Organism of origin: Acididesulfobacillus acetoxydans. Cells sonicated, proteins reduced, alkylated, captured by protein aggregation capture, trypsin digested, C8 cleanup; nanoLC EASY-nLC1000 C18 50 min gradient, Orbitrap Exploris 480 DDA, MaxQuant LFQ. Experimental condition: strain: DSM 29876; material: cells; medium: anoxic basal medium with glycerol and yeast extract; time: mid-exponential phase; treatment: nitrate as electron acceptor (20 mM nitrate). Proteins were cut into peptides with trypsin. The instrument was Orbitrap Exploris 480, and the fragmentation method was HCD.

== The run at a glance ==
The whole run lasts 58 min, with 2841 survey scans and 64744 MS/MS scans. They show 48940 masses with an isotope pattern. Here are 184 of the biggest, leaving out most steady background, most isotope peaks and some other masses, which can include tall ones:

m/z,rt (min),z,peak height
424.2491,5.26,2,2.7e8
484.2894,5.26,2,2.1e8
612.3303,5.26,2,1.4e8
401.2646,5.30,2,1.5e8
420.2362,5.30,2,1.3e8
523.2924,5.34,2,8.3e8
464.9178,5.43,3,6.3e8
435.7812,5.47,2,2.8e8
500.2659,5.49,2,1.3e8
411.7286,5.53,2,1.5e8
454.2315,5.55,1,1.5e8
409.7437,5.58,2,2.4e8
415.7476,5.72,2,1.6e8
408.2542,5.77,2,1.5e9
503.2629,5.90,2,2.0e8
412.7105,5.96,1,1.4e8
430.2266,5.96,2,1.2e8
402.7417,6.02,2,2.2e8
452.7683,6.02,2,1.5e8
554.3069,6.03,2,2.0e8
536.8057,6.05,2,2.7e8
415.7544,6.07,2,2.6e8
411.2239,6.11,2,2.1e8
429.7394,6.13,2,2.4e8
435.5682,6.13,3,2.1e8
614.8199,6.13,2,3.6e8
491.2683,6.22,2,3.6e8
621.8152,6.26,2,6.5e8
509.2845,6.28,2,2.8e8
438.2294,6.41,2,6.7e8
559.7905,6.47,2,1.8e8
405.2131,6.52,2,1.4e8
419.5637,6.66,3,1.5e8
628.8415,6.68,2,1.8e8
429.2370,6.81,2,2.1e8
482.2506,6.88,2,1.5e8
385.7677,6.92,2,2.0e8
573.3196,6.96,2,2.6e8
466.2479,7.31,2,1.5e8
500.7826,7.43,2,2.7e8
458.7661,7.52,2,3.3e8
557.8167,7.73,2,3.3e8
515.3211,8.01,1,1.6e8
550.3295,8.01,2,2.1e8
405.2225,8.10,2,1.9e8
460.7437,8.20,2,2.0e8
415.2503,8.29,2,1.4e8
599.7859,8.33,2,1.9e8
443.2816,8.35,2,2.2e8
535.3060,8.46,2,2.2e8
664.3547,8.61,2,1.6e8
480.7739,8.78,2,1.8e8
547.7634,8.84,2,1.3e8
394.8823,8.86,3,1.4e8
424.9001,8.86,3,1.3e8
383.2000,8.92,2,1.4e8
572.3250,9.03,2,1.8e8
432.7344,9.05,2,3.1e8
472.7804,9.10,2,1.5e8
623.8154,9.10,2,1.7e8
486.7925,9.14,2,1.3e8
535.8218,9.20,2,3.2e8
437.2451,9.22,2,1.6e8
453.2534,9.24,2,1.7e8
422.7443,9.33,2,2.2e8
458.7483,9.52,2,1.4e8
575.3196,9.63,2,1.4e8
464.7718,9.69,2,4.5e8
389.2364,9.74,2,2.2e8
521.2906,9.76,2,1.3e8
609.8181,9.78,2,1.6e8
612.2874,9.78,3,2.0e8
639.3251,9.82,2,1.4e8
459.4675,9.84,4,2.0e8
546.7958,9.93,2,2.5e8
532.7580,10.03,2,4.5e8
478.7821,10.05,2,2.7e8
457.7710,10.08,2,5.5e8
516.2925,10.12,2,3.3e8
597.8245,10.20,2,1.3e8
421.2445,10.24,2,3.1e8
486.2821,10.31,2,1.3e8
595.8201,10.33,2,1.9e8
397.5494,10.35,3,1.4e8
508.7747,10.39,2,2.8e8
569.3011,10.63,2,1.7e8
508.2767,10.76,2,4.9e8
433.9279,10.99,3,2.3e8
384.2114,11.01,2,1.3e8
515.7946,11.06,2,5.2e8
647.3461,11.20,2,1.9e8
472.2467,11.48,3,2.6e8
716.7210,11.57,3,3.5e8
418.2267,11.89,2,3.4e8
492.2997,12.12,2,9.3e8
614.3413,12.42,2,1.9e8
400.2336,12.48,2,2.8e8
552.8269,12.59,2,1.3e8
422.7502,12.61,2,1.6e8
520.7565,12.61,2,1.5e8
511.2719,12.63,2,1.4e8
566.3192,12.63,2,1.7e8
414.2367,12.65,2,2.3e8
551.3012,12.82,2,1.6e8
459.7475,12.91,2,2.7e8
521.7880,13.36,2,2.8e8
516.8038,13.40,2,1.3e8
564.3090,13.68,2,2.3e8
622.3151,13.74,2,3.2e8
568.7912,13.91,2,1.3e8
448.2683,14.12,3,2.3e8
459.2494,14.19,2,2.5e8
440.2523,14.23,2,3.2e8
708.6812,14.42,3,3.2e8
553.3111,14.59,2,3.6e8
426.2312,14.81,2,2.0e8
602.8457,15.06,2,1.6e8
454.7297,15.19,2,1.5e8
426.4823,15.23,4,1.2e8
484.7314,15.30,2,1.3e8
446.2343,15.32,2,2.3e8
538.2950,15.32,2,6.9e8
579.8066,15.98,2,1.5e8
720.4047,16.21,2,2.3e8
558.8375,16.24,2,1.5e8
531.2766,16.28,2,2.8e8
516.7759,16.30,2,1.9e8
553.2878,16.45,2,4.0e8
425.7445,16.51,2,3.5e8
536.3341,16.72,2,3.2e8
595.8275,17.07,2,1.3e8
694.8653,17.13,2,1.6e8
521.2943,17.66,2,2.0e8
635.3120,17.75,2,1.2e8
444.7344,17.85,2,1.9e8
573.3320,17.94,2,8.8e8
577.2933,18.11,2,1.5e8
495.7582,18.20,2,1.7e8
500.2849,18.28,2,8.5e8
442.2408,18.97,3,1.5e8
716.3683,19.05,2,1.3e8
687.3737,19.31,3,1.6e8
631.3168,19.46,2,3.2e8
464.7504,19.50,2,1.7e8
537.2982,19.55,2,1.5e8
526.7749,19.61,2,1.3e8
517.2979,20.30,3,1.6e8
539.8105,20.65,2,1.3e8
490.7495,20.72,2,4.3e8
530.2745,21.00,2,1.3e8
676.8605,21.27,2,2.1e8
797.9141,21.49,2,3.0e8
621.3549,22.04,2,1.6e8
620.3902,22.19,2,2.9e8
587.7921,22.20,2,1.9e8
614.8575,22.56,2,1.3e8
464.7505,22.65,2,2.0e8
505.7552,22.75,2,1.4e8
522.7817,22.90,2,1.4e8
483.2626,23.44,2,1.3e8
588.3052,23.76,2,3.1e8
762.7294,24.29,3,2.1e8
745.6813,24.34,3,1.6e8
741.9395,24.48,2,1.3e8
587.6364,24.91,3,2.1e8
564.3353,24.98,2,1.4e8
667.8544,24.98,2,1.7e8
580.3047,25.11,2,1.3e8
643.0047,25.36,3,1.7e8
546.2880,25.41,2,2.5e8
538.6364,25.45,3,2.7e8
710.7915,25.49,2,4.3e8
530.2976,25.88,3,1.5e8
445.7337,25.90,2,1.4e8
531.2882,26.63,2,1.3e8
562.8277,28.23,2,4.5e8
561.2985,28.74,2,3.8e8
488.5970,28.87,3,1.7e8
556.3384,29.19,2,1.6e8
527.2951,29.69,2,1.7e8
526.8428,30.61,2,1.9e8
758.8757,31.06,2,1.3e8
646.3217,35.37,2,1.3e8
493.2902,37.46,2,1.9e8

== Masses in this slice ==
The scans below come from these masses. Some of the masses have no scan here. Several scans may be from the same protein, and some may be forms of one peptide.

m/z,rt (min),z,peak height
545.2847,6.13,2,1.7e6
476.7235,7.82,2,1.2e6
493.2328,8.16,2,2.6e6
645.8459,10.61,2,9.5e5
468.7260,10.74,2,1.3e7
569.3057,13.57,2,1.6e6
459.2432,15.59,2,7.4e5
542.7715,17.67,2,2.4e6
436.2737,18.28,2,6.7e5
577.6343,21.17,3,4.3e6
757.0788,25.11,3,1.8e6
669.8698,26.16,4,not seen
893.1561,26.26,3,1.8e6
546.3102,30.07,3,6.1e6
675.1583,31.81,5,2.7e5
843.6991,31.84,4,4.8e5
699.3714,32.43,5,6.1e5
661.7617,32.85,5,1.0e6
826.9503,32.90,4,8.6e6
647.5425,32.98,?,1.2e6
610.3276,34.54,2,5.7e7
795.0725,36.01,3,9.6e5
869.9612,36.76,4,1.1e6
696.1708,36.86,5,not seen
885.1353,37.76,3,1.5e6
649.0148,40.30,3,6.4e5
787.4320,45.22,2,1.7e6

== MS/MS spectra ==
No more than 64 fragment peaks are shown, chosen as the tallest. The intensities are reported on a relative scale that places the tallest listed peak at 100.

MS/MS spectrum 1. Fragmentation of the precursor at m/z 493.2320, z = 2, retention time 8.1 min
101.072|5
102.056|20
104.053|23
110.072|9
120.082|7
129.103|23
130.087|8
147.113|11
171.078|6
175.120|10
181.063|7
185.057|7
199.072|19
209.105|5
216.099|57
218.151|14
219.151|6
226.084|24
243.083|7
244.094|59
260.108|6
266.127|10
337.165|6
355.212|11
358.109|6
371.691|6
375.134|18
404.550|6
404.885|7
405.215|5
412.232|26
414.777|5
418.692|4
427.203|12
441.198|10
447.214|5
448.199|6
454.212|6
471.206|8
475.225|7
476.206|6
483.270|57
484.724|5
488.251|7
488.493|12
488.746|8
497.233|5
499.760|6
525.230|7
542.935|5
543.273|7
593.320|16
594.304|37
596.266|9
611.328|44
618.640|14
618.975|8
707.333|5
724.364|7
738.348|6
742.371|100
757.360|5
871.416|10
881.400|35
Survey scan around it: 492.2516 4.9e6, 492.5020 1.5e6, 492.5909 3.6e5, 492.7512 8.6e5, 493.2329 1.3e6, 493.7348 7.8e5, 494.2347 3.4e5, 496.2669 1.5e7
First choice: NEMQAGHAK
Posterior probability: 99%
Protein: Periplasmic oligopeptide-binding protein (DEACI_1014, A0A8S0WWL1)
Peak assignments:
ion	m/z
Q immonium	101.072
E immonium	102.056
M immonium	104.053
H immonium	110.072
y1-18	129.103
y1-17	130.087
y1	147.113
int. HA	209.105
a2	216.099
y2	218.151
b2-18	226.084
b2	244.094
int. MQ	260.108
int. AGH	266.127
int. AGHA	337.165
y3	355.212
b3-17	358.109
y7^2+	371.691
b3	375.134
y4	412.232
y8-18^2+	427.203
y5	483.270
parent-17^2+	484.724
y6-17	594.304
y6	611.328
y7	742.371
y8	871.416

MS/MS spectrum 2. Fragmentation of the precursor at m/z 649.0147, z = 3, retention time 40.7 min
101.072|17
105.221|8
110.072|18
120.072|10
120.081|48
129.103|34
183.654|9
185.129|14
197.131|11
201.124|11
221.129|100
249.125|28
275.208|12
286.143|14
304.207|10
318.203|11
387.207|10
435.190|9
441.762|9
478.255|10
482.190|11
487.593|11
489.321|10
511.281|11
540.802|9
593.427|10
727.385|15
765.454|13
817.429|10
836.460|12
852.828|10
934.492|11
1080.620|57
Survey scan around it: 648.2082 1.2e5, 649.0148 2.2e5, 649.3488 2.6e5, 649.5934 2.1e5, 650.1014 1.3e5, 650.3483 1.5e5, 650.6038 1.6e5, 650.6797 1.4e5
First choice: TFADVIAM[+15.9949]PFAYIVDKK
Posterior probability: 90%
Protein: Periplasmic oligopeptide-binding protein (DEACI_1014, A0A8S0WWL1)
Peak assignments:
ion	m/z
F immonium	120.081
y1-18	129.103
int. IA	185.129
a2	221.129
b2	249.125
y2	275.208
int. ADV	286.143
b4	435.190
y9^2+	540.802
y6	765.454
y9	1080.620

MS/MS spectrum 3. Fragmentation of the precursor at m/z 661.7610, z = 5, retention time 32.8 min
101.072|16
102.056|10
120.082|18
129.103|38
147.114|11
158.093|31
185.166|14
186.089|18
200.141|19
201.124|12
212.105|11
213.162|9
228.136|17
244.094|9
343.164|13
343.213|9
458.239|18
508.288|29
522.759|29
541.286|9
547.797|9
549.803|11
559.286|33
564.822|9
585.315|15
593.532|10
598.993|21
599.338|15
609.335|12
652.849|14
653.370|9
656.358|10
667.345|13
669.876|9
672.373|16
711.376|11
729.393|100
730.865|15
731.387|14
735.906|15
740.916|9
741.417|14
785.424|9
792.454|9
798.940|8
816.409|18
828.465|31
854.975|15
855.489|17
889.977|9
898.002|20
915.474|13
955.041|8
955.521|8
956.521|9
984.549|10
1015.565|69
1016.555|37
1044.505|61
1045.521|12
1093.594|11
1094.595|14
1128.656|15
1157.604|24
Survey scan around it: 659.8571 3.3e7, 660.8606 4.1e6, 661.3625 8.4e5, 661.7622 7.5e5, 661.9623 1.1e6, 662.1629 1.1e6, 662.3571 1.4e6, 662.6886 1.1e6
First choice: NATVDKLLNEAVQNPNLDQVIPTYHKIEK
Posterior probability: 90%
Protein: Periplasmic oligopeptide-binding protein (DEACI_1014, A0A8S0WWL1)
Peak assignments:
ion	m/z
Q immonium	101.072
E immonium	102.056
y1-18	129.103
y1	147.114
a2	158.093
b2	186.089
int. NLD	343.164
y8^2+	508.288
b10-17^2+	541.286
b10^2+	549.803
y9^2+	564.822
b11^2+	585.315
y15^3+	598.993
int. PNLDQV	667.345
y11-17^2+	669.876
y12^2+	735.906
y13^2+	792.454
b8	855.489
y15^2+	898.002
y8	1015.565
y9	1128.656

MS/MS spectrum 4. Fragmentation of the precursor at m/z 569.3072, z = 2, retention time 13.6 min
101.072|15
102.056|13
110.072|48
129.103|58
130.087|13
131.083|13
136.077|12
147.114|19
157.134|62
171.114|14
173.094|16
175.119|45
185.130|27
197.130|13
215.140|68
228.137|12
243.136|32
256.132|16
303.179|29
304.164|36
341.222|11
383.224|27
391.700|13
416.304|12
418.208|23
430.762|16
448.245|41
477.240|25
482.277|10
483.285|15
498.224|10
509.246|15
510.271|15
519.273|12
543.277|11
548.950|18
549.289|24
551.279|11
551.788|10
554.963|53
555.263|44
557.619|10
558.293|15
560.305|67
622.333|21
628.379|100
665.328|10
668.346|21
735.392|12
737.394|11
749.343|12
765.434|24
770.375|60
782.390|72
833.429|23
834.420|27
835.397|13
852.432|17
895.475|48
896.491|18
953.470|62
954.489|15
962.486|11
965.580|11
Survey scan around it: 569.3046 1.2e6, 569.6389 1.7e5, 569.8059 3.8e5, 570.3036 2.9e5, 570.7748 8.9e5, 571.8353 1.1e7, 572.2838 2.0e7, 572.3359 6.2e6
First choice: EIINLHDGAR
Posterior probability: 99%
Protein: Sporulation protein, YlmC/YmxH family (DEACI_0971, A0A8S0XCJ3)
Peak assignments:
ion	m/z
a1	102.056
H immonium	110.072
y1	175.119
a2	215.140
b2	243.136
y3	303.179
int. IIN	341.222
y7^2+	391.700
y4	418.208
y8^2+	448.245
y5	555.263
parent-18^2+	560.305
y6	668.346
y7	782.390
y8	895.475

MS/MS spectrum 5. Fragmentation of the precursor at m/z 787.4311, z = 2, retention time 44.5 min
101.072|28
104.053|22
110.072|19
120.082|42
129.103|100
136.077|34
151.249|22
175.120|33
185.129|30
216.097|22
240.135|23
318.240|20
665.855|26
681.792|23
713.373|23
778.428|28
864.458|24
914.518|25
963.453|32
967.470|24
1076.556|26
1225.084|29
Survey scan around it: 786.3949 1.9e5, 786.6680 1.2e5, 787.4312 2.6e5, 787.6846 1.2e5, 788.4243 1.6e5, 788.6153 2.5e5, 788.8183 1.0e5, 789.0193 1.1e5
First choice: unidentified

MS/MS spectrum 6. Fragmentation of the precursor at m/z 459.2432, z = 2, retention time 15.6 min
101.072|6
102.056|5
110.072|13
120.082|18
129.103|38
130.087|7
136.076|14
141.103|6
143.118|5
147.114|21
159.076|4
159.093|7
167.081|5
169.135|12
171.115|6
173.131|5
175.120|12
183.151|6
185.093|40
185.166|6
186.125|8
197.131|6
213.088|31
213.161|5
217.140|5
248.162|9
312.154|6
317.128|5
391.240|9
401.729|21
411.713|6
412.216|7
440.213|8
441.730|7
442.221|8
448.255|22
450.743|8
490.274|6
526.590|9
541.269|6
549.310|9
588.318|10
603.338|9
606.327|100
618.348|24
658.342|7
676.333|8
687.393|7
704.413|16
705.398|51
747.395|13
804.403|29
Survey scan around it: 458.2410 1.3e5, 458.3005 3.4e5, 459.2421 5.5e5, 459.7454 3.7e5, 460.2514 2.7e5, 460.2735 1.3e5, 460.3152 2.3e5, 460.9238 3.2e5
First choice: DPVGTGPFK
Posterior probability: 99%
Protein: Periplasmic oligopeptide-binding protein (DEACI_1014, A0A8S0WWL1)
Peak assignments:
ion	m/z
F immonium	120.082
y1-18	129.103
y1-17	130.087
y1	147.114
int. GT	159.076
int. PV-28	169.135
a2	185.093
int. PV	197.131
b2	213.088
b3	312.154
y3	391.240
y8^2+	401.729
y4	448.255
y5	549.310
y6-18	588.318
y6	606.327
y7-18	687.393
y7	705.398

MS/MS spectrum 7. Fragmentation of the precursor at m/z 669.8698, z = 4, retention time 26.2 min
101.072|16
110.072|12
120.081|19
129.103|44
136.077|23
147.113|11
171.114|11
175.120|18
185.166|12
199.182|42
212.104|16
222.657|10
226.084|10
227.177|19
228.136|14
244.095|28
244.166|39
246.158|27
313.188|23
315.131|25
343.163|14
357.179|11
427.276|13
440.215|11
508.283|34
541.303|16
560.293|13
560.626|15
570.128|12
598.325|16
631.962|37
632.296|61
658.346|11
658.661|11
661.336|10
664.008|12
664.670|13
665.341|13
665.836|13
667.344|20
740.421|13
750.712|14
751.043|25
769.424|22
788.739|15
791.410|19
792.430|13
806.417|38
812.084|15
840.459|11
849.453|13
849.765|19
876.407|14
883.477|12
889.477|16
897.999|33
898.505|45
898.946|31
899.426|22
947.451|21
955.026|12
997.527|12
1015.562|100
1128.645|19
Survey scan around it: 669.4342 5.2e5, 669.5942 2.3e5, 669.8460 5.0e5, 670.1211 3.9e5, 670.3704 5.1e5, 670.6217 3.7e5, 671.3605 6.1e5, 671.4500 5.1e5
Compared with scan 3, the neutral mass is about 628.32 Da lighter. Shared peaks include scan 3's y1, y8, y8^2+, y9 and y15^2+. Moved by the same mass: scan 3's b8 to 227.177 (b2 here).
First choice: LLNEAVQNPNLDQVIPTYHKIEK
Posterior probability: 90%
Protein: Periplasmic oligopeptide-binding protein (DEACI_1014, A0A8S0WWL1)
Peak assignments:
ion	m/z
Q immonium	101.072
H immonium	110.072
y1-18	129.103
Y immonium	136.077
y1	147.113
a2	199.182
b2	227.177
int. NEA	315.131
int. NLD	343.163
int. LNE	357.179
int. PNLD	440.215
y8^2+	508.283
b5	541.303
int. PNLDQV	667.344
y13^2+	792.430
y14-18^2+	840.459
y14^2+	849.453
y15-17^2+	889.477
y15^2+	897.999
y15^2+ isotope	898.505
y16^2+	955.026
y8-18	997.527
y8	1015.562
y9	1128.645

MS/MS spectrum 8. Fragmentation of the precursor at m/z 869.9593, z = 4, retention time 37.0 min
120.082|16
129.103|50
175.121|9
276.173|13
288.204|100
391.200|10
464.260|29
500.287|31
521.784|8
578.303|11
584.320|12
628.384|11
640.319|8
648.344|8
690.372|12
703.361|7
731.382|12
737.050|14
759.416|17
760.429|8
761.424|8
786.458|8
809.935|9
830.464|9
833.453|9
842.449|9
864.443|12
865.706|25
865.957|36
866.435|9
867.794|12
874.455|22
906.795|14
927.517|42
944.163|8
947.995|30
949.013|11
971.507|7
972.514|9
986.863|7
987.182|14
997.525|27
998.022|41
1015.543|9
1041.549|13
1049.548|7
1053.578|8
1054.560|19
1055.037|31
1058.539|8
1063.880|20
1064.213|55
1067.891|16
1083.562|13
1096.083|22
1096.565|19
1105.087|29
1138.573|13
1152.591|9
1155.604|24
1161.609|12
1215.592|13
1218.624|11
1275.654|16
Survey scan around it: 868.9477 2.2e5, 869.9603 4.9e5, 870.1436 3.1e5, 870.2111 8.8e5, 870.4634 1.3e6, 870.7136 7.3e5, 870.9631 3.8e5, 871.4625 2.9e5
First choice: FKDKELDFSRIPAAEFVNTINNPAMKPDIR
Posterior probability: 99%
Protein: Periplasmic oligopeptide-binding protein (DEACI_1014, A0A8S0WWL1)
Peak assignments:
ion	m/z
F immonium	120.082
y1	175.121
b2	276.173
y2	288.204
b3	391.200
y8^2+	464.260
y4	500.287
y10^2+	578.303
y5	628.384
int. PAMKPD	640.319
b5	648.344
b11^2+	690.372
b18^3+	703.361
b19^3+	737.050
y6	759.416
b6	761.424
b14^2+	809.935
y7	830.464
parent-17^4+	865.706
b15-17^2+	865.957
y23^3+	867.794
b15^2+	874.455
b24^3+	906.795
y8	927.517
b16^2+	947.995
y26^3+	986.863
b17^2+	997.525
b17^2+ isotope	998.022
y9	1041.549
y19^2+	1049.548
b18^2+	1054.560
b28^3+	1063.880
b28^3+ isotope	1064.213
y28^3+	1067.891
b19-18^2+	1096.083
b19-17^2+	1096.565
b19^2+	1105.087
y10-17	1138.573
b20-18^2+	1152.591
y10	1155.604
b20^2+	1161.609
b21^2+	1218.624
b22^2+	1275.654

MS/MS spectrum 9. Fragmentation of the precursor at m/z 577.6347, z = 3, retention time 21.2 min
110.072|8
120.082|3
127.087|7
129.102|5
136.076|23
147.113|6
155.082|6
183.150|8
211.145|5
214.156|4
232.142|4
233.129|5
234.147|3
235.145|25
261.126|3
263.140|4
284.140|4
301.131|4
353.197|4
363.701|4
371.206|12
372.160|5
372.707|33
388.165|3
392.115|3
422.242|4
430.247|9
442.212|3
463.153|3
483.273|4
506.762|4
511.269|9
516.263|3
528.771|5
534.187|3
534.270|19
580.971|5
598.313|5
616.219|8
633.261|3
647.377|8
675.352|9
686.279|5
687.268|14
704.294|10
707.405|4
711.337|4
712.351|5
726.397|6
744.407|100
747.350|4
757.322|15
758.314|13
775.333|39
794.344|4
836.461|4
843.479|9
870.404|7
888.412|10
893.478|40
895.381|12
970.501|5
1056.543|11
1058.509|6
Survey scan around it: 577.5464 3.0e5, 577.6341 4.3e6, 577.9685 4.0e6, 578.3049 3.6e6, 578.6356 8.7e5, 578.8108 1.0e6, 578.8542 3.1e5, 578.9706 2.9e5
First choice: QIM[+15.9949]EDAAIVPIYHSK
Posterior probability: 99%
Protein: Periplasmic oligopeptide-binding protein (DEACI_1014, A0A8S0WWL1)
Peak assignments:
ion	m/z
H immonium	110.072
y1-18	129.102
Y immonium	136.076
y1	147.113
int. PI-28	183.150
int. PI	211.145
a2	214.156
y2	234.147
int. IM[+15.9949]	261.126
int. YH	301.131
y3-18	353.197
y6-18^2+	363.701
y3	371.206
b3-17	372.160
y6^2+	372.707
int. YHS	388.165
int. M[+15.9949]ED	392.115
y7^2+	422.242
int. M[+15.9949]EDA	463.153
int. PIYH	511.269
y4-18	516.263
y4	534.270
b5	633.261
b6-18	686.279
b6-17	687.268
b6	704.294
b7-64	711.337
y6-18	726.397
y6	744.407
b7-18	757.322
b7-17	758.314
b7	775.333
y7	843.479
b8-18	870.404
b8	888.412

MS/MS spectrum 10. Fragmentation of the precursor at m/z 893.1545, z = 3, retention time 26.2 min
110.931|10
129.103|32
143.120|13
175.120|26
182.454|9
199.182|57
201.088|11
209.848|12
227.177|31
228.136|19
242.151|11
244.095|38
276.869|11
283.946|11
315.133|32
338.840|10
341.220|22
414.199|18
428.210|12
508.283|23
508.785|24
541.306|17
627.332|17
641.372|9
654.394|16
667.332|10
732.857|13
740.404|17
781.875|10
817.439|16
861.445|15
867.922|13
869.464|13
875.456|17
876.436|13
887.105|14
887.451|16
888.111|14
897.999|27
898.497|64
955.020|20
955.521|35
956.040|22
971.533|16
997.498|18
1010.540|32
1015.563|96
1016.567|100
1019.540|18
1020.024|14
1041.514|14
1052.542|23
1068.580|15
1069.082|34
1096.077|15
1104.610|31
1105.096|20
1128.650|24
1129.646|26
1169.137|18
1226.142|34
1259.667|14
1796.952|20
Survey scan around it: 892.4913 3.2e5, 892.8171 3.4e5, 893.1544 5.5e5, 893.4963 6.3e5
First choice: LLNEAVQ[+0.9840]NPNLDQVIPTYHKIEK
Posterior probability: 35%
Runners-up: LLNEAVQNPN[+0.9840]LDQVIPTYHKIEK, probability 25%; LLNEAVQN[+0.9840]PNLDQVIPTYHKIEK, probability 15%; LLNEAVQNPNLDQ[+0.9840]VIPTYHKIEK, probability 10%; none of these, probability 15%
Protein: Periplasmic oligopeptide-binding protein (DEACI_1014, A0A8S0WWL1)
Peak assignments (top candidate):
ion	m/z
y1-18	129.103
a2	199.182
b2	227.177
int. NEA	315.133
b3	341.220
int. NEAV	414.199
y8^2+	508.283
y8^2+ isotope	508.785
b5	541.306
int. PTYHK	627.332
y5	654.394
y15^2+	897.999
y16^2+	955.020
y16^2+ isotope	955.521
y17-18^2+	1010.540
y8	1015.563
y8 isotope	1016.567
y17^2+	1019.540
y18^2+	1069.082
y19-17^2+	1096.077
y19^2+	1104.610
y9	1128.650
y9 isotope	1129.646
y21^2+	1226.142

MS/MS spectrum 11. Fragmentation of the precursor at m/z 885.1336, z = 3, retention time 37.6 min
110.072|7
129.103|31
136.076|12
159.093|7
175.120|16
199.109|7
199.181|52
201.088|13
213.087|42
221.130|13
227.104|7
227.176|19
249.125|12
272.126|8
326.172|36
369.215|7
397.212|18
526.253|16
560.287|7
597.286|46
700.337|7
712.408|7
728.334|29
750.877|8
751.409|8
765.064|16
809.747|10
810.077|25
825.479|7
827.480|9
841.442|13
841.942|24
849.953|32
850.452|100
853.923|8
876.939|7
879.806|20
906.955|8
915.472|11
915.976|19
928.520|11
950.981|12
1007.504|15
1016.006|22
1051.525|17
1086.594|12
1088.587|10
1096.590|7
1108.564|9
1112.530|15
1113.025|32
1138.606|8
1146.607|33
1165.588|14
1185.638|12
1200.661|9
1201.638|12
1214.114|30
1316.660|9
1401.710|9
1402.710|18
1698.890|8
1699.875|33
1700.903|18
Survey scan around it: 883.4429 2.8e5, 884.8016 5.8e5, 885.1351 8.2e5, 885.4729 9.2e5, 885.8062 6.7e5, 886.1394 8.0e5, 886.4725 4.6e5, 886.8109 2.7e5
First choice: IIPDLAEAMPTVSNN[+0.9840]GTTYTFKLR
Posterior probability: 85%
Runners-up: none of these, probability 15%
Protein: Periplasmic oligopeptide-binding protein (DEACI_1014, A0A8S0WWL1)
Peak assignments:
ion	m/z
Y immonium	136.076
y1	175.120
a2	199.181
b2	227.176
int. AEA	272.126
int. IPD	326.172
int. PDLA	397.212
int. PDLAE	526.253
y22^3+	809.747
y22^3+ isotope	810.077
y6	827.480
y15-18^2+	841.442
y15-17^2+	841.942
y15^2+	850.452
y16-18^2+	906.955
y16^2+	915.976
y7	928.520
y18-17^2+	1007.504
y18^2+	1016.006
y19^2+	1051.525
y9	1086.594
y21^2+	1165.588
y10	1201.638
y22^2+	1214.114
y12	1402.710
y15	1699.875

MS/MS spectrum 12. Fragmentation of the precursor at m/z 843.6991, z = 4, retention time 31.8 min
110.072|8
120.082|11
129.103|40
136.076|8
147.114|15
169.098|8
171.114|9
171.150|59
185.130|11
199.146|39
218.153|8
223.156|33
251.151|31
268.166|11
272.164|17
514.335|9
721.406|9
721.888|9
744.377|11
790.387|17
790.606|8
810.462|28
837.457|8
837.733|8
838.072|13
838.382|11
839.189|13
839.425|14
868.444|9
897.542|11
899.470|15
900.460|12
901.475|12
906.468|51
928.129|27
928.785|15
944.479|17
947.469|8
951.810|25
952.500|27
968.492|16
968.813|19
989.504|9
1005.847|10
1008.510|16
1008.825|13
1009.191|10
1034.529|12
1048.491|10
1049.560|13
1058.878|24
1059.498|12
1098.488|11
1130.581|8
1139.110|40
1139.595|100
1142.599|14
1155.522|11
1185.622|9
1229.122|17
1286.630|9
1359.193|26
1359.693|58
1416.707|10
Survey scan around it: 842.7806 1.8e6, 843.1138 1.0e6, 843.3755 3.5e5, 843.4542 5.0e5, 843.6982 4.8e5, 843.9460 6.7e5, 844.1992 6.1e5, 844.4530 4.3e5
First choice: VVSALANPYSSADFSKDPVGTGPFKFVEWKK
Posterior probability: 90%
Protein: Periplasmic oligopeptide-binding protein (DEACI_1014, A0A8S0WWL1)
Peak assignments:
ion	m/z
F immonium	120.082
y1-18	129.103
Y immonium	136.076
y1	147.114
a2	171.150
b2	199.146
b3-18	268.166
int. SAL	272.164
y14^2+	810.462
parent-18^4+	839.189
parent-17^4+	839.425
y24^3+	906.468
b27^3+	928.129
y25^3+	944.479
y27^3+	1005.847
b12-18	1142.599
y21^2+	1185.622
y22^2+	1229.122
y24^2+	1359.193
y24^2+ isotope	1359.693

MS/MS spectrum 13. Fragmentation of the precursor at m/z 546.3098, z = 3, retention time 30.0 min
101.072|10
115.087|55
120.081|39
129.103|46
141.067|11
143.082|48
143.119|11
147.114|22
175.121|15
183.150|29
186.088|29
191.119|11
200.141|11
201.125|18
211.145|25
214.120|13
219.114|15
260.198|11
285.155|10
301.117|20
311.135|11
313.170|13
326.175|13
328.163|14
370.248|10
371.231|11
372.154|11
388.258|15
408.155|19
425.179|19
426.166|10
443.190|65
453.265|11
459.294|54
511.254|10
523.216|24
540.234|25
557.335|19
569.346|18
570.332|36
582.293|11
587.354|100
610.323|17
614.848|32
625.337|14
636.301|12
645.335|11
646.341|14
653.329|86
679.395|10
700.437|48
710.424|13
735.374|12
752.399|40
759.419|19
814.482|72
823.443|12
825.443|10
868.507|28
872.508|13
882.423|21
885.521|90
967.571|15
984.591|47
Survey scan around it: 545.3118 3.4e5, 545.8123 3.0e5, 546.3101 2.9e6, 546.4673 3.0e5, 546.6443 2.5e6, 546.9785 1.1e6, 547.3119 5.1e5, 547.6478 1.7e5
First choice: AAANDPIVANIQAQLK
Posterior probability: 99%
Protein: Periplasmic oligopeptide-binding protein (DEACI_1014, A0A8S0WWL1)
Peak assignments:
ion	m/z
Q immonium	101.072
a2	115.087
y1-18	129.103
b2	143.082
y1	147.114
int. PI-28	183.150
int. AN	186.088
int. PI	211.145
b3	214.120
y2	260.198
int. VAN	285.155
int. AND	301.117
b4-17	311.135
int. DPI	326.175
b4	328.163
y3-18	370.248
y3-17	371.231
int. AAND	372.154
y3	388.258
b5-18	425.179
b5-17	426.166
b5	443.190
y4	459.294
b6-17	523.216
y5-17	570.332
y5	587.354
a7	625.337
b7-17	636.301
b7	653.329
y6	700.437
b8-17	735.374
b8	752.399
y7	814.482
b9	823.443
y8	885.521
y9-17	967.571
y9	984.591

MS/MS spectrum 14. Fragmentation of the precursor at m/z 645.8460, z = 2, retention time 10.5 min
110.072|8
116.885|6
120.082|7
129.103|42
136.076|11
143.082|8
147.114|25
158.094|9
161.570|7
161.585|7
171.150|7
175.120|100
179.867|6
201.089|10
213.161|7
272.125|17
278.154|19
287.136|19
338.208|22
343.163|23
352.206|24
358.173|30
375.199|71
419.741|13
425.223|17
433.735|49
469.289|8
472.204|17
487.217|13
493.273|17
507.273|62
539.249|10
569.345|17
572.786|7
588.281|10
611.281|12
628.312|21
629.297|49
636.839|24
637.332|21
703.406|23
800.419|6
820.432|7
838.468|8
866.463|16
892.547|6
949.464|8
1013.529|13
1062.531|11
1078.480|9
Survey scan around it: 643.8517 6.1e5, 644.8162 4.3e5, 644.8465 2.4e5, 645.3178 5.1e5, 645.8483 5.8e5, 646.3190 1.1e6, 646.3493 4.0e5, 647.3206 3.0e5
First choice: VVRNPHYFMK
Posterior probability: 99%
Protein: Periplasmic oligopeptide-binding protein (DEACI_1014, A0A8S0WWL1)
Peak assignments:
ion	m/z
H immonium	110.072
F immonium	120.082
y1-18	129.103
Y immonium	136.076
y1	147.114
a2	171.150
y2	278.154
b6^2+	352.206
y3	425.223
b7^2+	433.735
b4	469.289
b8^2+	507.273
b9^2+	572.786
y4	588.281
parent-18^2+	636.839
parent-17^2+	637.332
b6	703.406
a7	838.468
b7	866.463
b8	1013.529

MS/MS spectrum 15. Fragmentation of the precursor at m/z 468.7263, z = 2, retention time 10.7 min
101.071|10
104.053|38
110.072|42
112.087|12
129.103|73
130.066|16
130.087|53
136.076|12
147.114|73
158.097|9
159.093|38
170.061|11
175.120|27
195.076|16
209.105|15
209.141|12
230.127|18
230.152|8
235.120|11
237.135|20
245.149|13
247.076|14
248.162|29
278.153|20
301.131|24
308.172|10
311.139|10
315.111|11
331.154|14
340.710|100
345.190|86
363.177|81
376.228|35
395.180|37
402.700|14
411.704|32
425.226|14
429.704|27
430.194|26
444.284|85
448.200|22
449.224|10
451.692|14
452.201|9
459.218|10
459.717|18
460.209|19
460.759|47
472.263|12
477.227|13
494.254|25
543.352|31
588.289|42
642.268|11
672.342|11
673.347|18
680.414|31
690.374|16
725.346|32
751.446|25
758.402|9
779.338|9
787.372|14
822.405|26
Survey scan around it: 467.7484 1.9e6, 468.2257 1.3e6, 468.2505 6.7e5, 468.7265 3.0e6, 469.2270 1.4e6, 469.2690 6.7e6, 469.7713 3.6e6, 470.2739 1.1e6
Relative to scan 14, the neutral mass is about 354.24 Da lighter. The peaks in common include that scan's y1, y2, y3 and y4.
First choice: NPHYFMK
Posterior probability: 99%
Protein: Periplasmic oligopeptide-binding protein (DEACI_1014, A0A8S0WWL1)
Peak assignments:
ion	m/z
M immonium	104.053
H immonium	110.072
y1-18	129.103
y1-17	130.087
Y immonium	136.076
y1	147.114
b2-17	195.076
y2	278.153
b3-18	331.154
y5^2+	363.177
y6^2+	411.704
y3	425.226
int. HYF	448.200
parent-18^2+	459.717
parent-17^2+	460.209
y4	588.289
b5-17	642.268
y5	725.346
y6	822.405
Likely also present: WAHVPVTK, charge 2, m/z 469.27; its peaks: y2 248.162, y4 444.284, b4 494.254, y5 543.352, y6 680.414, b6 690.374, y7 751.446

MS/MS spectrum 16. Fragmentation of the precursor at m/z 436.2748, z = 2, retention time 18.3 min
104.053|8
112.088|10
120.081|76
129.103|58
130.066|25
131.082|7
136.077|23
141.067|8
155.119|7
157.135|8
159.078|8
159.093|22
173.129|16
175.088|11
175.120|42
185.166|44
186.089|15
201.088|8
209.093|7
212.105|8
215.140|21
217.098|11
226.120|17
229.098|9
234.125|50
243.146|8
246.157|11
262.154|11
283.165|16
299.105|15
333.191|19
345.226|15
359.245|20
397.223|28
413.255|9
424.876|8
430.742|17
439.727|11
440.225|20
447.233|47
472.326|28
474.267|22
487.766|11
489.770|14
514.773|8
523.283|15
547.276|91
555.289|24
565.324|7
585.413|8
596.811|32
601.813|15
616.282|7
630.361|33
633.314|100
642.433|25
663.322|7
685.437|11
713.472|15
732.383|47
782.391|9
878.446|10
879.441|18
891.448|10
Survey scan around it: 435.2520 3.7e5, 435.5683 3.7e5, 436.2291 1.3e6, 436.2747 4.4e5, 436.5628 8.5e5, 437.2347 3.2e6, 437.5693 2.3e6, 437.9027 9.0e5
First choice: GTAGLLIAR
Posterior probability: 90%
Protein: TVP38/TMEM64 family membrane protein (DEACI_4044, A0A8S0X1L6)
Peak assignments:
ion	m/z
R-17 immonium	112.088
a2	131.082
b2-18	141.067
b2	159.078
y1	175.120
b3-18	212.105
y2	246.157
y3	359.245
y4	472.326
y5	585.413
y6	642.433
y7	713.472
Likely also present: NFANKVWNASR, charge 3, m/z 436.23; its peaks: y2 262.154, y3 333.191, y4 447.233, y5 633.314, y6 732.383

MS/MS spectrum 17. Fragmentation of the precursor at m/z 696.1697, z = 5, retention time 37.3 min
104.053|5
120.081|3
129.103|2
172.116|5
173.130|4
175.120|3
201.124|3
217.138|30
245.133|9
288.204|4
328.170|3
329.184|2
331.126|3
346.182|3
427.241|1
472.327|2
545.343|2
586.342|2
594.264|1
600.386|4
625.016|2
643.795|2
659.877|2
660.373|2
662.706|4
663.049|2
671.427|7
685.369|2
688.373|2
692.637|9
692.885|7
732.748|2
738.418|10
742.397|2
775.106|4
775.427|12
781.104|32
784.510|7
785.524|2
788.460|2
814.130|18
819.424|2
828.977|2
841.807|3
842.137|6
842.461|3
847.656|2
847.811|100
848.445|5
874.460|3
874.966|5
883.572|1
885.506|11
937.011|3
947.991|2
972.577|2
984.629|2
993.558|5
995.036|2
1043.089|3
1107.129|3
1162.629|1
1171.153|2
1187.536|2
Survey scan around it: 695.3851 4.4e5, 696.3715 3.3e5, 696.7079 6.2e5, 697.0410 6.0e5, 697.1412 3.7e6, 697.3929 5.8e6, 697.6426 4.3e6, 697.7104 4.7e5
Same neutral mass as scan 8, at another charge and at about the same time. The peaks in common include scan 8's b15^2+, b16^2+, y1 and y2.
First choice: FKDKELDFSRIPAAEFVNTINNPAMKPDIR
Posterior probability: 60%
Runners-up: none of these, probability 40%
Protein: Periplasmic oligopeptide-binding protein (DEACI_1014, A0A8S0WWL1), if the peptide is right
Peak assignments:
ion	m/z
M immonium	104.053
F immonium	120.081
y1	175.120
y2	288.204
y12^2+	685.369
y13^2+	742.397
b15^2+	874.460
b15^2+ isotope	874.966
b16^2+	947.991
Likely also present: TNDVAGDGTTTATVLAQAIIR, charge 3, m/z 696.71; its peaks: b3 331.126, y4 472.327, y5 600.386, y6 671.427, y7 784.510, y8 883.572, y9 984.629

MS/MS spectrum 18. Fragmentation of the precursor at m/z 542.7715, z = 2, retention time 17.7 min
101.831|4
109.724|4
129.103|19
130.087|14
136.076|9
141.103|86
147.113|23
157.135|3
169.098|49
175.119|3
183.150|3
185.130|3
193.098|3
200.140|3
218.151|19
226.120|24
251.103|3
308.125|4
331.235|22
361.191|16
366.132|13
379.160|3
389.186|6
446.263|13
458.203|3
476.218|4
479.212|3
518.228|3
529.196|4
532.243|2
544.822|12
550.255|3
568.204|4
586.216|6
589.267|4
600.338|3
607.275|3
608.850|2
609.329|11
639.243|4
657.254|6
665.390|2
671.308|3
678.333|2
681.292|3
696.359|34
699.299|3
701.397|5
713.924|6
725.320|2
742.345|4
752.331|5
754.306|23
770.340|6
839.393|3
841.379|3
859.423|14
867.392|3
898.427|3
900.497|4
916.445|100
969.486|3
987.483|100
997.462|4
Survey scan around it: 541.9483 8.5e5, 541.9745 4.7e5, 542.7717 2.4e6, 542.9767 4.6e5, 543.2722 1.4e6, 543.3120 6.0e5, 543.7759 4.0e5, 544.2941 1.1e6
First choice: PAGYSYDLAK
Posterior probability: 99%
Protein: Periplasmic oligopeptide-binding protein (DEACI_1014, A0A8S0WWL1)
Peak assignments:
ion	m/z
y1-18	129.103
y1-17	130.087
Y immonium	136.076
a2	141.103
y1	147.113
int. LA-28	157.135
b2	169.098
int. LA	185.130
y2-18	200.140
y2	218.151
b3	226.120
int. YS	251.103
int. GYS	308.125
y3	331.235
a4	361.191
int. SYD	366.132
int. AGYS	379.160
b4	389.186
y4	446.263
b5-18	458.203
b5	476.218
int. YSYD	529.196
y5	609.329
y6	696.359
b7	754.306
a8	839.393
y7	859.423
b8	867.392
y8-18	898.427
y8	916.445
y9	987.483

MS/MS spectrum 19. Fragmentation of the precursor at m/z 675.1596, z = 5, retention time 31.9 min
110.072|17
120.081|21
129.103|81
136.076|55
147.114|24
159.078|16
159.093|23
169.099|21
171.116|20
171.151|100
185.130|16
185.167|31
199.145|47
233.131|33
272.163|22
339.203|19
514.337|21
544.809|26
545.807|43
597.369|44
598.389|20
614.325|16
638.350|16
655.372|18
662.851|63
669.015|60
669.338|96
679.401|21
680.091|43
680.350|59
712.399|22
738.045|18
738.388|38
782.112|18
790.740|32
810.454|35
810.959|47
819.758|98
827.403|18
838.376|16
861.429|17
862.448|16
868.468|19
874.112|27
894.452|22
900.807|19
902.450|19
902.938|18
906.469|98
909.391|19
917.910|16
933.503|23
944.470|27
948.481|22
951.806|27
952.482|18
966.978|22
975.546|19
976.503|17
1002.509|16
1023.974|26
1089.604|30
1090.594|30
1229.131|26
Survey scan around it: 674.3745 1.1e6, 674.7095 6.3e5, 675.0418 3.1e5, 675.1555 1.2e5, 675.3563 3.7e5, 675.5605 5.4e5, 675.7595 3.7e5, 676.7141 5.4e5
Same neutral mass as scan 12, in a different charge state and at about the same time. The peaks in common include that scan's b2, y1, y14^2+, y22^2+, y24^3+ and y25^3+.
First choice: VVSALANPYSSADFSKDPVGTGPFKFVEWKK
Posterior probability: 90%
Protein: Periplasmic oligopeptide-binding protein (DEACI_1014, A0A8S0WWL1)
Peak assignments:
ion	m/z
F immonium	120.081
y1-18	129.103
Y immonium	136.076
y1	147.114
W immonium	159.093
a2	171.151
b2	199.145
int. SAL	272.163
b4-18	339.203
b7-17	638.350
b7	655.372
y12^2+	712.399
y19^3+	738.045
y21^3+	790.740
y14^2+	810.454
y14^2+ isotope	810.959
y22^3+	819.758
y23^3+	874.112
y24^3+	906.469
y25^3+	944.470
y17^2+	975.546
b10	1002.509
y22^2+	1229.131

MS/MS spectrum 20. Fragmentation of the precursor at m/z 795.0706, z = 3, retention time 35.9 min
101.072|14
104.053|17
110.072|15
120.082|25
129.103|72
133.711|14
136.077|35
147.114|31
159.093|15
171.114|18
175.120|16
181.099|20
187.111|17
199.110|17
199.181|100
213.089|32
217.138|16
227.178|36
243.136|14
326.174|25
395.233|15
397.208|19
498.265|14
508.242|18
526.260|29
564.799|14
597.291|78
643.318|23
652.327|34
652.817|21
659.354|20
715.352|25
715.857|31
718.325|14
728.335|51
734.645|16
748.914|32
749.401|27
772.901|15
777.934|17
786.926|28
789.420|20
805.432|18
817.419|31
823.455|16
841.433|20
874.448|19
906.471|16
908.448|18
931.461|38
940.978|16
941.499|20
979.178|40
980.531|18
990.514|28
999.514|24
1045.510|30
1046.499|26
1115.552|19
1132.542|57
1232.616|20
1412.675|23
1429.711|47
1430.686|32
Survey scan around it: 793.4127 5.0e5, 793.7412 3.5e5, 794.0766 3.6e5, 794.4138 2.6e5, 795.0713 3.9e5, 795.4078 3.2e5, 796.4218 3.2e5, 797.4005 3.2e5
Relative to scan 11, this peptide measures about 270.19 Da lighter. The peaks in common include that scan's b2. Moved by the same mass, divided by the ion's charge: that scan's y10 to 931.461 (y8 here), y12 to 1132.542 (y10 here), y15 to 1429.711 (y13 here), y15^2+ to 715.352 (y13^2+ here).
First choice: IIPDLAEAMPTVSNNGTTYTFK
Posterior probability: 90%
Protein: Periplasmic oligopeptide-binding protein (DEACI_1014, A0A8S0WWL1)
Peak assignments:
ion	m/z
M immonium	104.053
F immonium	120.082
y1-18	129.103
Y immonium	136.077
y1	147.114
a2	199.181
b2	227.178
int. IPD	326.174
y3	395.233
int. PDLAEA	597.291
y5	659.354
y13^2+	715.352
y13^2+ isotope	715.857
y7	817.419
b8	823.455
y8	931.461
y9	1045.510
y10	1132.542
y13-17	1412.675
y13	1429.711

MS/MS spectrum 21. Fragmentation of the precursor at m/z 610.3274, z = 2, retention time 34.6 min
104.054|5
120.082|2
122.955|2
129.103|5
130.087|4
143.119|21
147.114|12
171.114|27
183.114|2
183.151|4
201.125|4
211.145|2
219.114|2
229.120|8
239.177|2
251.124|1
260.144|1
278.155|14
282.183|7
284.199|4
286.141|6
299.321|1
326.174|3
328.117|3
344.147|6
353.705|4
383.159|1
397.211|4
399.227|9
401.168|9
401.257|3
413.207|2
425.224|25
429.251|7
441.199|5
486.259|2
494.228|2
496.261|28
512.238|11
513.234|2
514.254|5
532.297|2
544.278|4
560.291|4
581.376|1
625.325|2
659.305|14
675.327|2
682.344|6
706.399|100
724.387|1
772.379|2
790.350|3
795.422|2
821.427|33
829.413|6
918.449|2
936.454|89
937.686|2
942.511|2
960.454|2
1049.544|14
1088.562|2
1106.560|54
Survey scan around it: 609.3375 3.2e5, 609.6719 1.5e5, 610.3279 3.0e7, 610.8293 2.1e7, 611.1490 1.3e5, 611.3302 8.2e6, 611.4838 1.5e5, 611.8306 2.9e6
First choice: LGIDDPIAFMK
Posterior probability: 99%
Protein: Periplasmic oligopeptide-binding protein (DEACI_1014, A0A8S0WWL1)
Peak assignments:
ion	m/z
M immonium	104.054
F immonium	120.082
y1-18	129.103
y1-17	130.087
a2	143.119
y1	147.114
b2	171.114
int. PI-28	183.151
int. ID-28	201.125
int. PI	211.145
int. AF	219.114
int. ID	229.120
y2-18	260.144
y2	278.155
int. PIA	282.183
b3	284.199
int. GID	286.141
int. DPI	326.174
int. DDP	328.117
int. IDD	344.147
y6^2+	353.705
int. DPIA	397.211
b4	399.227
int. GIDD	401.168
y3	425.224
int. PIAF	429.251
int. IDDP	441.199
a5	486.259
y4	496.261
b5	514.254
int. PIAFM	560.291
y6	706.399
b7	724.387
b8	795.422
y7	821.427
y8-18	918.449
y8	936.454
y9	1049.544
y10	1106.560

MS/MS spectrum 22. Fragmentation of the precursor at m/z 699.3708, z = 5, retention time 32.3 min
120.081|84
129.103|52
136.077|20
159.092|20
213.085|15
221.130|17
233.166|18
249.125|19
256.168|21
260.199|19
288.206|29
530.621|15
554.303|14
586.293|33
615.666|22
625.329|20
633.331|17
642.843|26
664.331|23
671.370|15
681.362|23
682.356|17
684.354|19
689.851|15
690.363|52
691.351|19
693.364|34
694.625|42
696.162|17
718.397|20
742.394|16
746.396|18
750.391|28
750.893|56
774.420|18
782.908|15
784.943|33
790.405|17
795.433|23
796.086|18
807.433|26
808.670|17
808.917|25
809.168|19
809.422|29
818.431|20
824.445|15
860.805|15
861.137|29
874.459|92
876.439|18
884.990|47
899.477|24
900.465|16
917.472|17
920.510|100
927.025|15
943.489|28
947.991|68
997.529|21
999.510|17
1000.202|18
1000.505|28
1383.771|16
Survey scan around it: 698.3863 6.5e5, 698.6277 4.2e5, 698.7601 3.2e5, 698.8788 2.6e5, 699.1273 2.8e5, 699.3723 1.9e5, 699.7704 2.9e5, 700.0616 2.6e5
Against scan 8, this peptide measures about 16.01 Da heavier. The peaks in common include scan 8's b11^2+, b15^2+, b16^2+, b17^2+ and y2. Shifted by that mass, divided by the ion's charge: scan 8's y10^2+ to 586.293.
First choice: FKDKELDFSRIPAAEFVNTINNPAM[+15.9949]KPDIR
Posterior probability: 90%
Protein: Periplasmic oligopeptide-binding protein (DEACI_1014, A0A8S0WWL1)
Peak assignments:
ion	m/z
F immonium	120.081
y2	288.206
y10-64^2+	554.303
y10^2+	586.293
y11^2+	642.843
b11-18^2+	681.362
y12-18^2+	684.354
b11^2+	690.363
y12^2+	693.364
y13^2+	750.391
b13^2+	774.420
b15^2+	874.459
b7	876.439
y8	943.489
b16^2+	947.991
b17^2+	997.529
y18-17^2+	1000.505

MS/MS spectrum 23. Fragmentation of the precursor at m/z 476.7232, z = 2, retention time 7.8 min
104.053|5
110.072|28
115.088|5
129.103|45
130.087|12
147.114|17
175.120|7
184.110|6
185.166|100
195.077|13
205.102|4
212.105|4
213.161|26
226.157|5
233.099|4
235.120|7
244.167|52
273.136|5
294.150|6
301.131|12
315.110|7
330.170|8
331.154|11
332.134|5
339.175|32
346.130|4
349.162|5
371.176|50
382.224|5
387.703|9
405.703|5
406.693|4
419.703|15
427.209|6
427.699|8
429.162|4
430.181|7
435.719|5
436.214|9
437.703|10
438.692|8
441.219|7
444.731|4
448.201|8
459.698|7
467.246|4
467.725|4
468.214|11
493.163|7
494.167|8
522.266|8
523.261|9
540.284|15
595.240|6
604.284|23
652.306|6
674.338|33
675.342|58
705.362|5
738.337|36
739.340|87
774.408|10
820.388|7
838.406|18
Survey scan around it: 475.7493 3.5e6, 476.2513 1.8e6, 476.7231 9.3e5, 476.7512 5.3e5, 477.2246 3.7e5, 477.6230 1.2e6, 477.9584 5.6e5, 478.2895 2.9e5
Compared with scan 15, the neutral mass is about 15.99 Da heavier. Shared peaks include that scan's y1. Shifted by that mass, divided by the ion's charge: that scan's y2 to 294.150, y3 to 441.219, y4 to 604.284, y5^2+ to 371.176, y6 to 838.406.
First choice: NPHYFM[+15.9949]K
Posterior probability: 99%
Protein: Periplasmic oligopeptide-binding protein (DEACI_1014, A0A8S0WWL1)
Peak assignments:
ion	m/z
M immonium	104.053
H immonium	110.072
y1-18	129.103
y1-17	130.087
y1	147.114
a2	184.110
b2-17	195.077
b2	212.105
y2	294.150
b3-18	331.154
b3-17	332.134
y5-64^2+	339.175
b3	349.162
y5^2+	371.176
y6-64^2+	387.703
y6^2+	419.703
y3	441.219
int. HYF	448.201
parent-17^2+	468.214
y4-64	540.284
int. HYFM[+15.9949]	595.240
y4	604.284
y6	838.406

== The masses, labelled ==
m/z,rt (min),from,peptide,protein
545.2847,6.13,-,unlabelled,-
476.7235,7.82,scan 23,NPHYFM[+15.9949]K,Periplasmic oligopeptide-binding protein (A0A8S0WWL1)
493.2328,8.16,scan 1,NEMQAGHAK,Periplasmic oligopeptide-binding protein (A0A8S0WWL1)
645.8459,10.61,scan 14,VVRNPHYFMK,Periplasmic oligopeptide-binding protein (A0A8S0WWL1)
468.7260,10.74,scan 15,NPHYFMK,Periplasmic oligopeptide-binding protein (A0A8S0WWL1)
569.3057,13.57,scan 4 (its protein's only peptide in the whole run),EIINLHDGAR,"Sporulation protein, YlmC/YmxH family (A0A8S0XCJ3) (rests on one peptide)"
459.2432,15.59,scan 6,DPVGTGPFK,Periplasmic oligopeptide-binding protein (A0A8S0WWL1)
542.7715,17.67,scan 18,PAGYSYDLAK,Periplasmic oligopeptide-binding protein (A0A8S0WWL1)
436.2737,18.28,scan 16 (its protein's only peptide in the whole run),GTAGLLIAR,TVP38/TMEM64 family membrane protein (A0A8S0X1L6) (rests on one peptide)
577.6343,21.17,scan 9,QIM[+15.9949]EDAAIVPIYHSK,Periplasmic oligopeptide-binding protein (A0A8S0WWL1)
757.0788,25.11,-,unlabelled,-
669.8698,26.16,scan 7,LLNEAVQNPNLDQVIPTYHKIEK,Periplasmic oligopeptide-binding protein (A0A8S0WWL1)
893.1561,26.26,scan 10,LLNEAVQ[+0.9840]NPNLDQVIPTYHKIEK (site uncertain),Periplasmic oligopeptide-binding protein (A0A8S0WWL1)
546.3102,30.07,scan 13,AAANDPIVANIQAQLK,Periplasmic oligopeptide-binding protein (A0A8S0WWL1)
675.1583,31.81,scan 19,VVSALANPYSSADFSKDPVGTGPFKFVEWKK,Periplasmic oligopeptide-binding protein (A0A8S0WWL1)
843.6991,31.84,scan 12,VVSALANPYSSADFSKDPVGTGPFKFVEWKK,Periplasmic oligopeptide-binding protein (A0A8S0WWL1)
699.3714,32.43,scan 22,FKDKELDFSRIPAAEFVNTINNPAM[+15.9949]KPDIR,Periplasmic oligopeptide-binding protein (A0A8S0WWL1)
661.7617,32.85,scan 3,NATVDKLLNEAVQNPNLDQVIPTYHKIEK,Periplasmic oligopeptide-binding protein (A0A8S0WWL1)
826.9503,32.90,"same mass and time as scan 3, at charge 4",NATVDKLLNEAVQNPNLDQVIPTYHKIEK,Periplasmic oligopeptide-binding protein (A0A8S0WWL1)
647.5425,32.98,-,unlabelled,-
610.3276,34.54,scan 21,LGIDDPIAFMK,Periplasmic oligopeptide-binding protein (A0A8S0WWL1)
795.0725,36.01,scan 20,IIPDLAEAMPTVSNNGTTYTFK,Periplasmic oligopeptide-binding protein (A0A8S0WWL1)
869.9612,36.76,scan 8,FKDKELDFSRIPAAEFVNTINNPAMKPDIR,Periplasmic oligopeptide-binding protein (A0A8S0WWL1)
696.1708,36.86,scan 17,FKDKELDFSRIPAAEFVNTINNPAMKPDIR (uncertain),"Periplasmic oligopeptide-binding protein (A0A8S0WWL1), if the peptide is right"
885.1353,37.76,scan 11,IIPDLAEAMPTVSNN[+0.9840]GTTYTFKLR,Periplasmic oligopeptide-binding protein (A0A8S0WWL1)
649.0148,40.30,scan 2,TFADVIAM[+15.9949]PFAYIVDKK,Periplasmic oligopeptide-binding protein (A0A8S0WWL1)
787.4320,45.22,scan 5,unlabelled,-

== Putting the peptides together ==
- Scans 1, 2, 3, 6, 7, 8, 9, 10, 11, 12, 13, 14, 15, 18, 19, 20, 21, 22 and 23: 15 peptides of Periplasmic oligopeptide-binding protein (DEACI_1014, A0A8S0WWL1). These scans cover residues 98-121, 164-172, 195-242, 248-257, 274-314, 377-386, 411-426 and 488-531 of its 569 residues. Scan 17 may belong here too.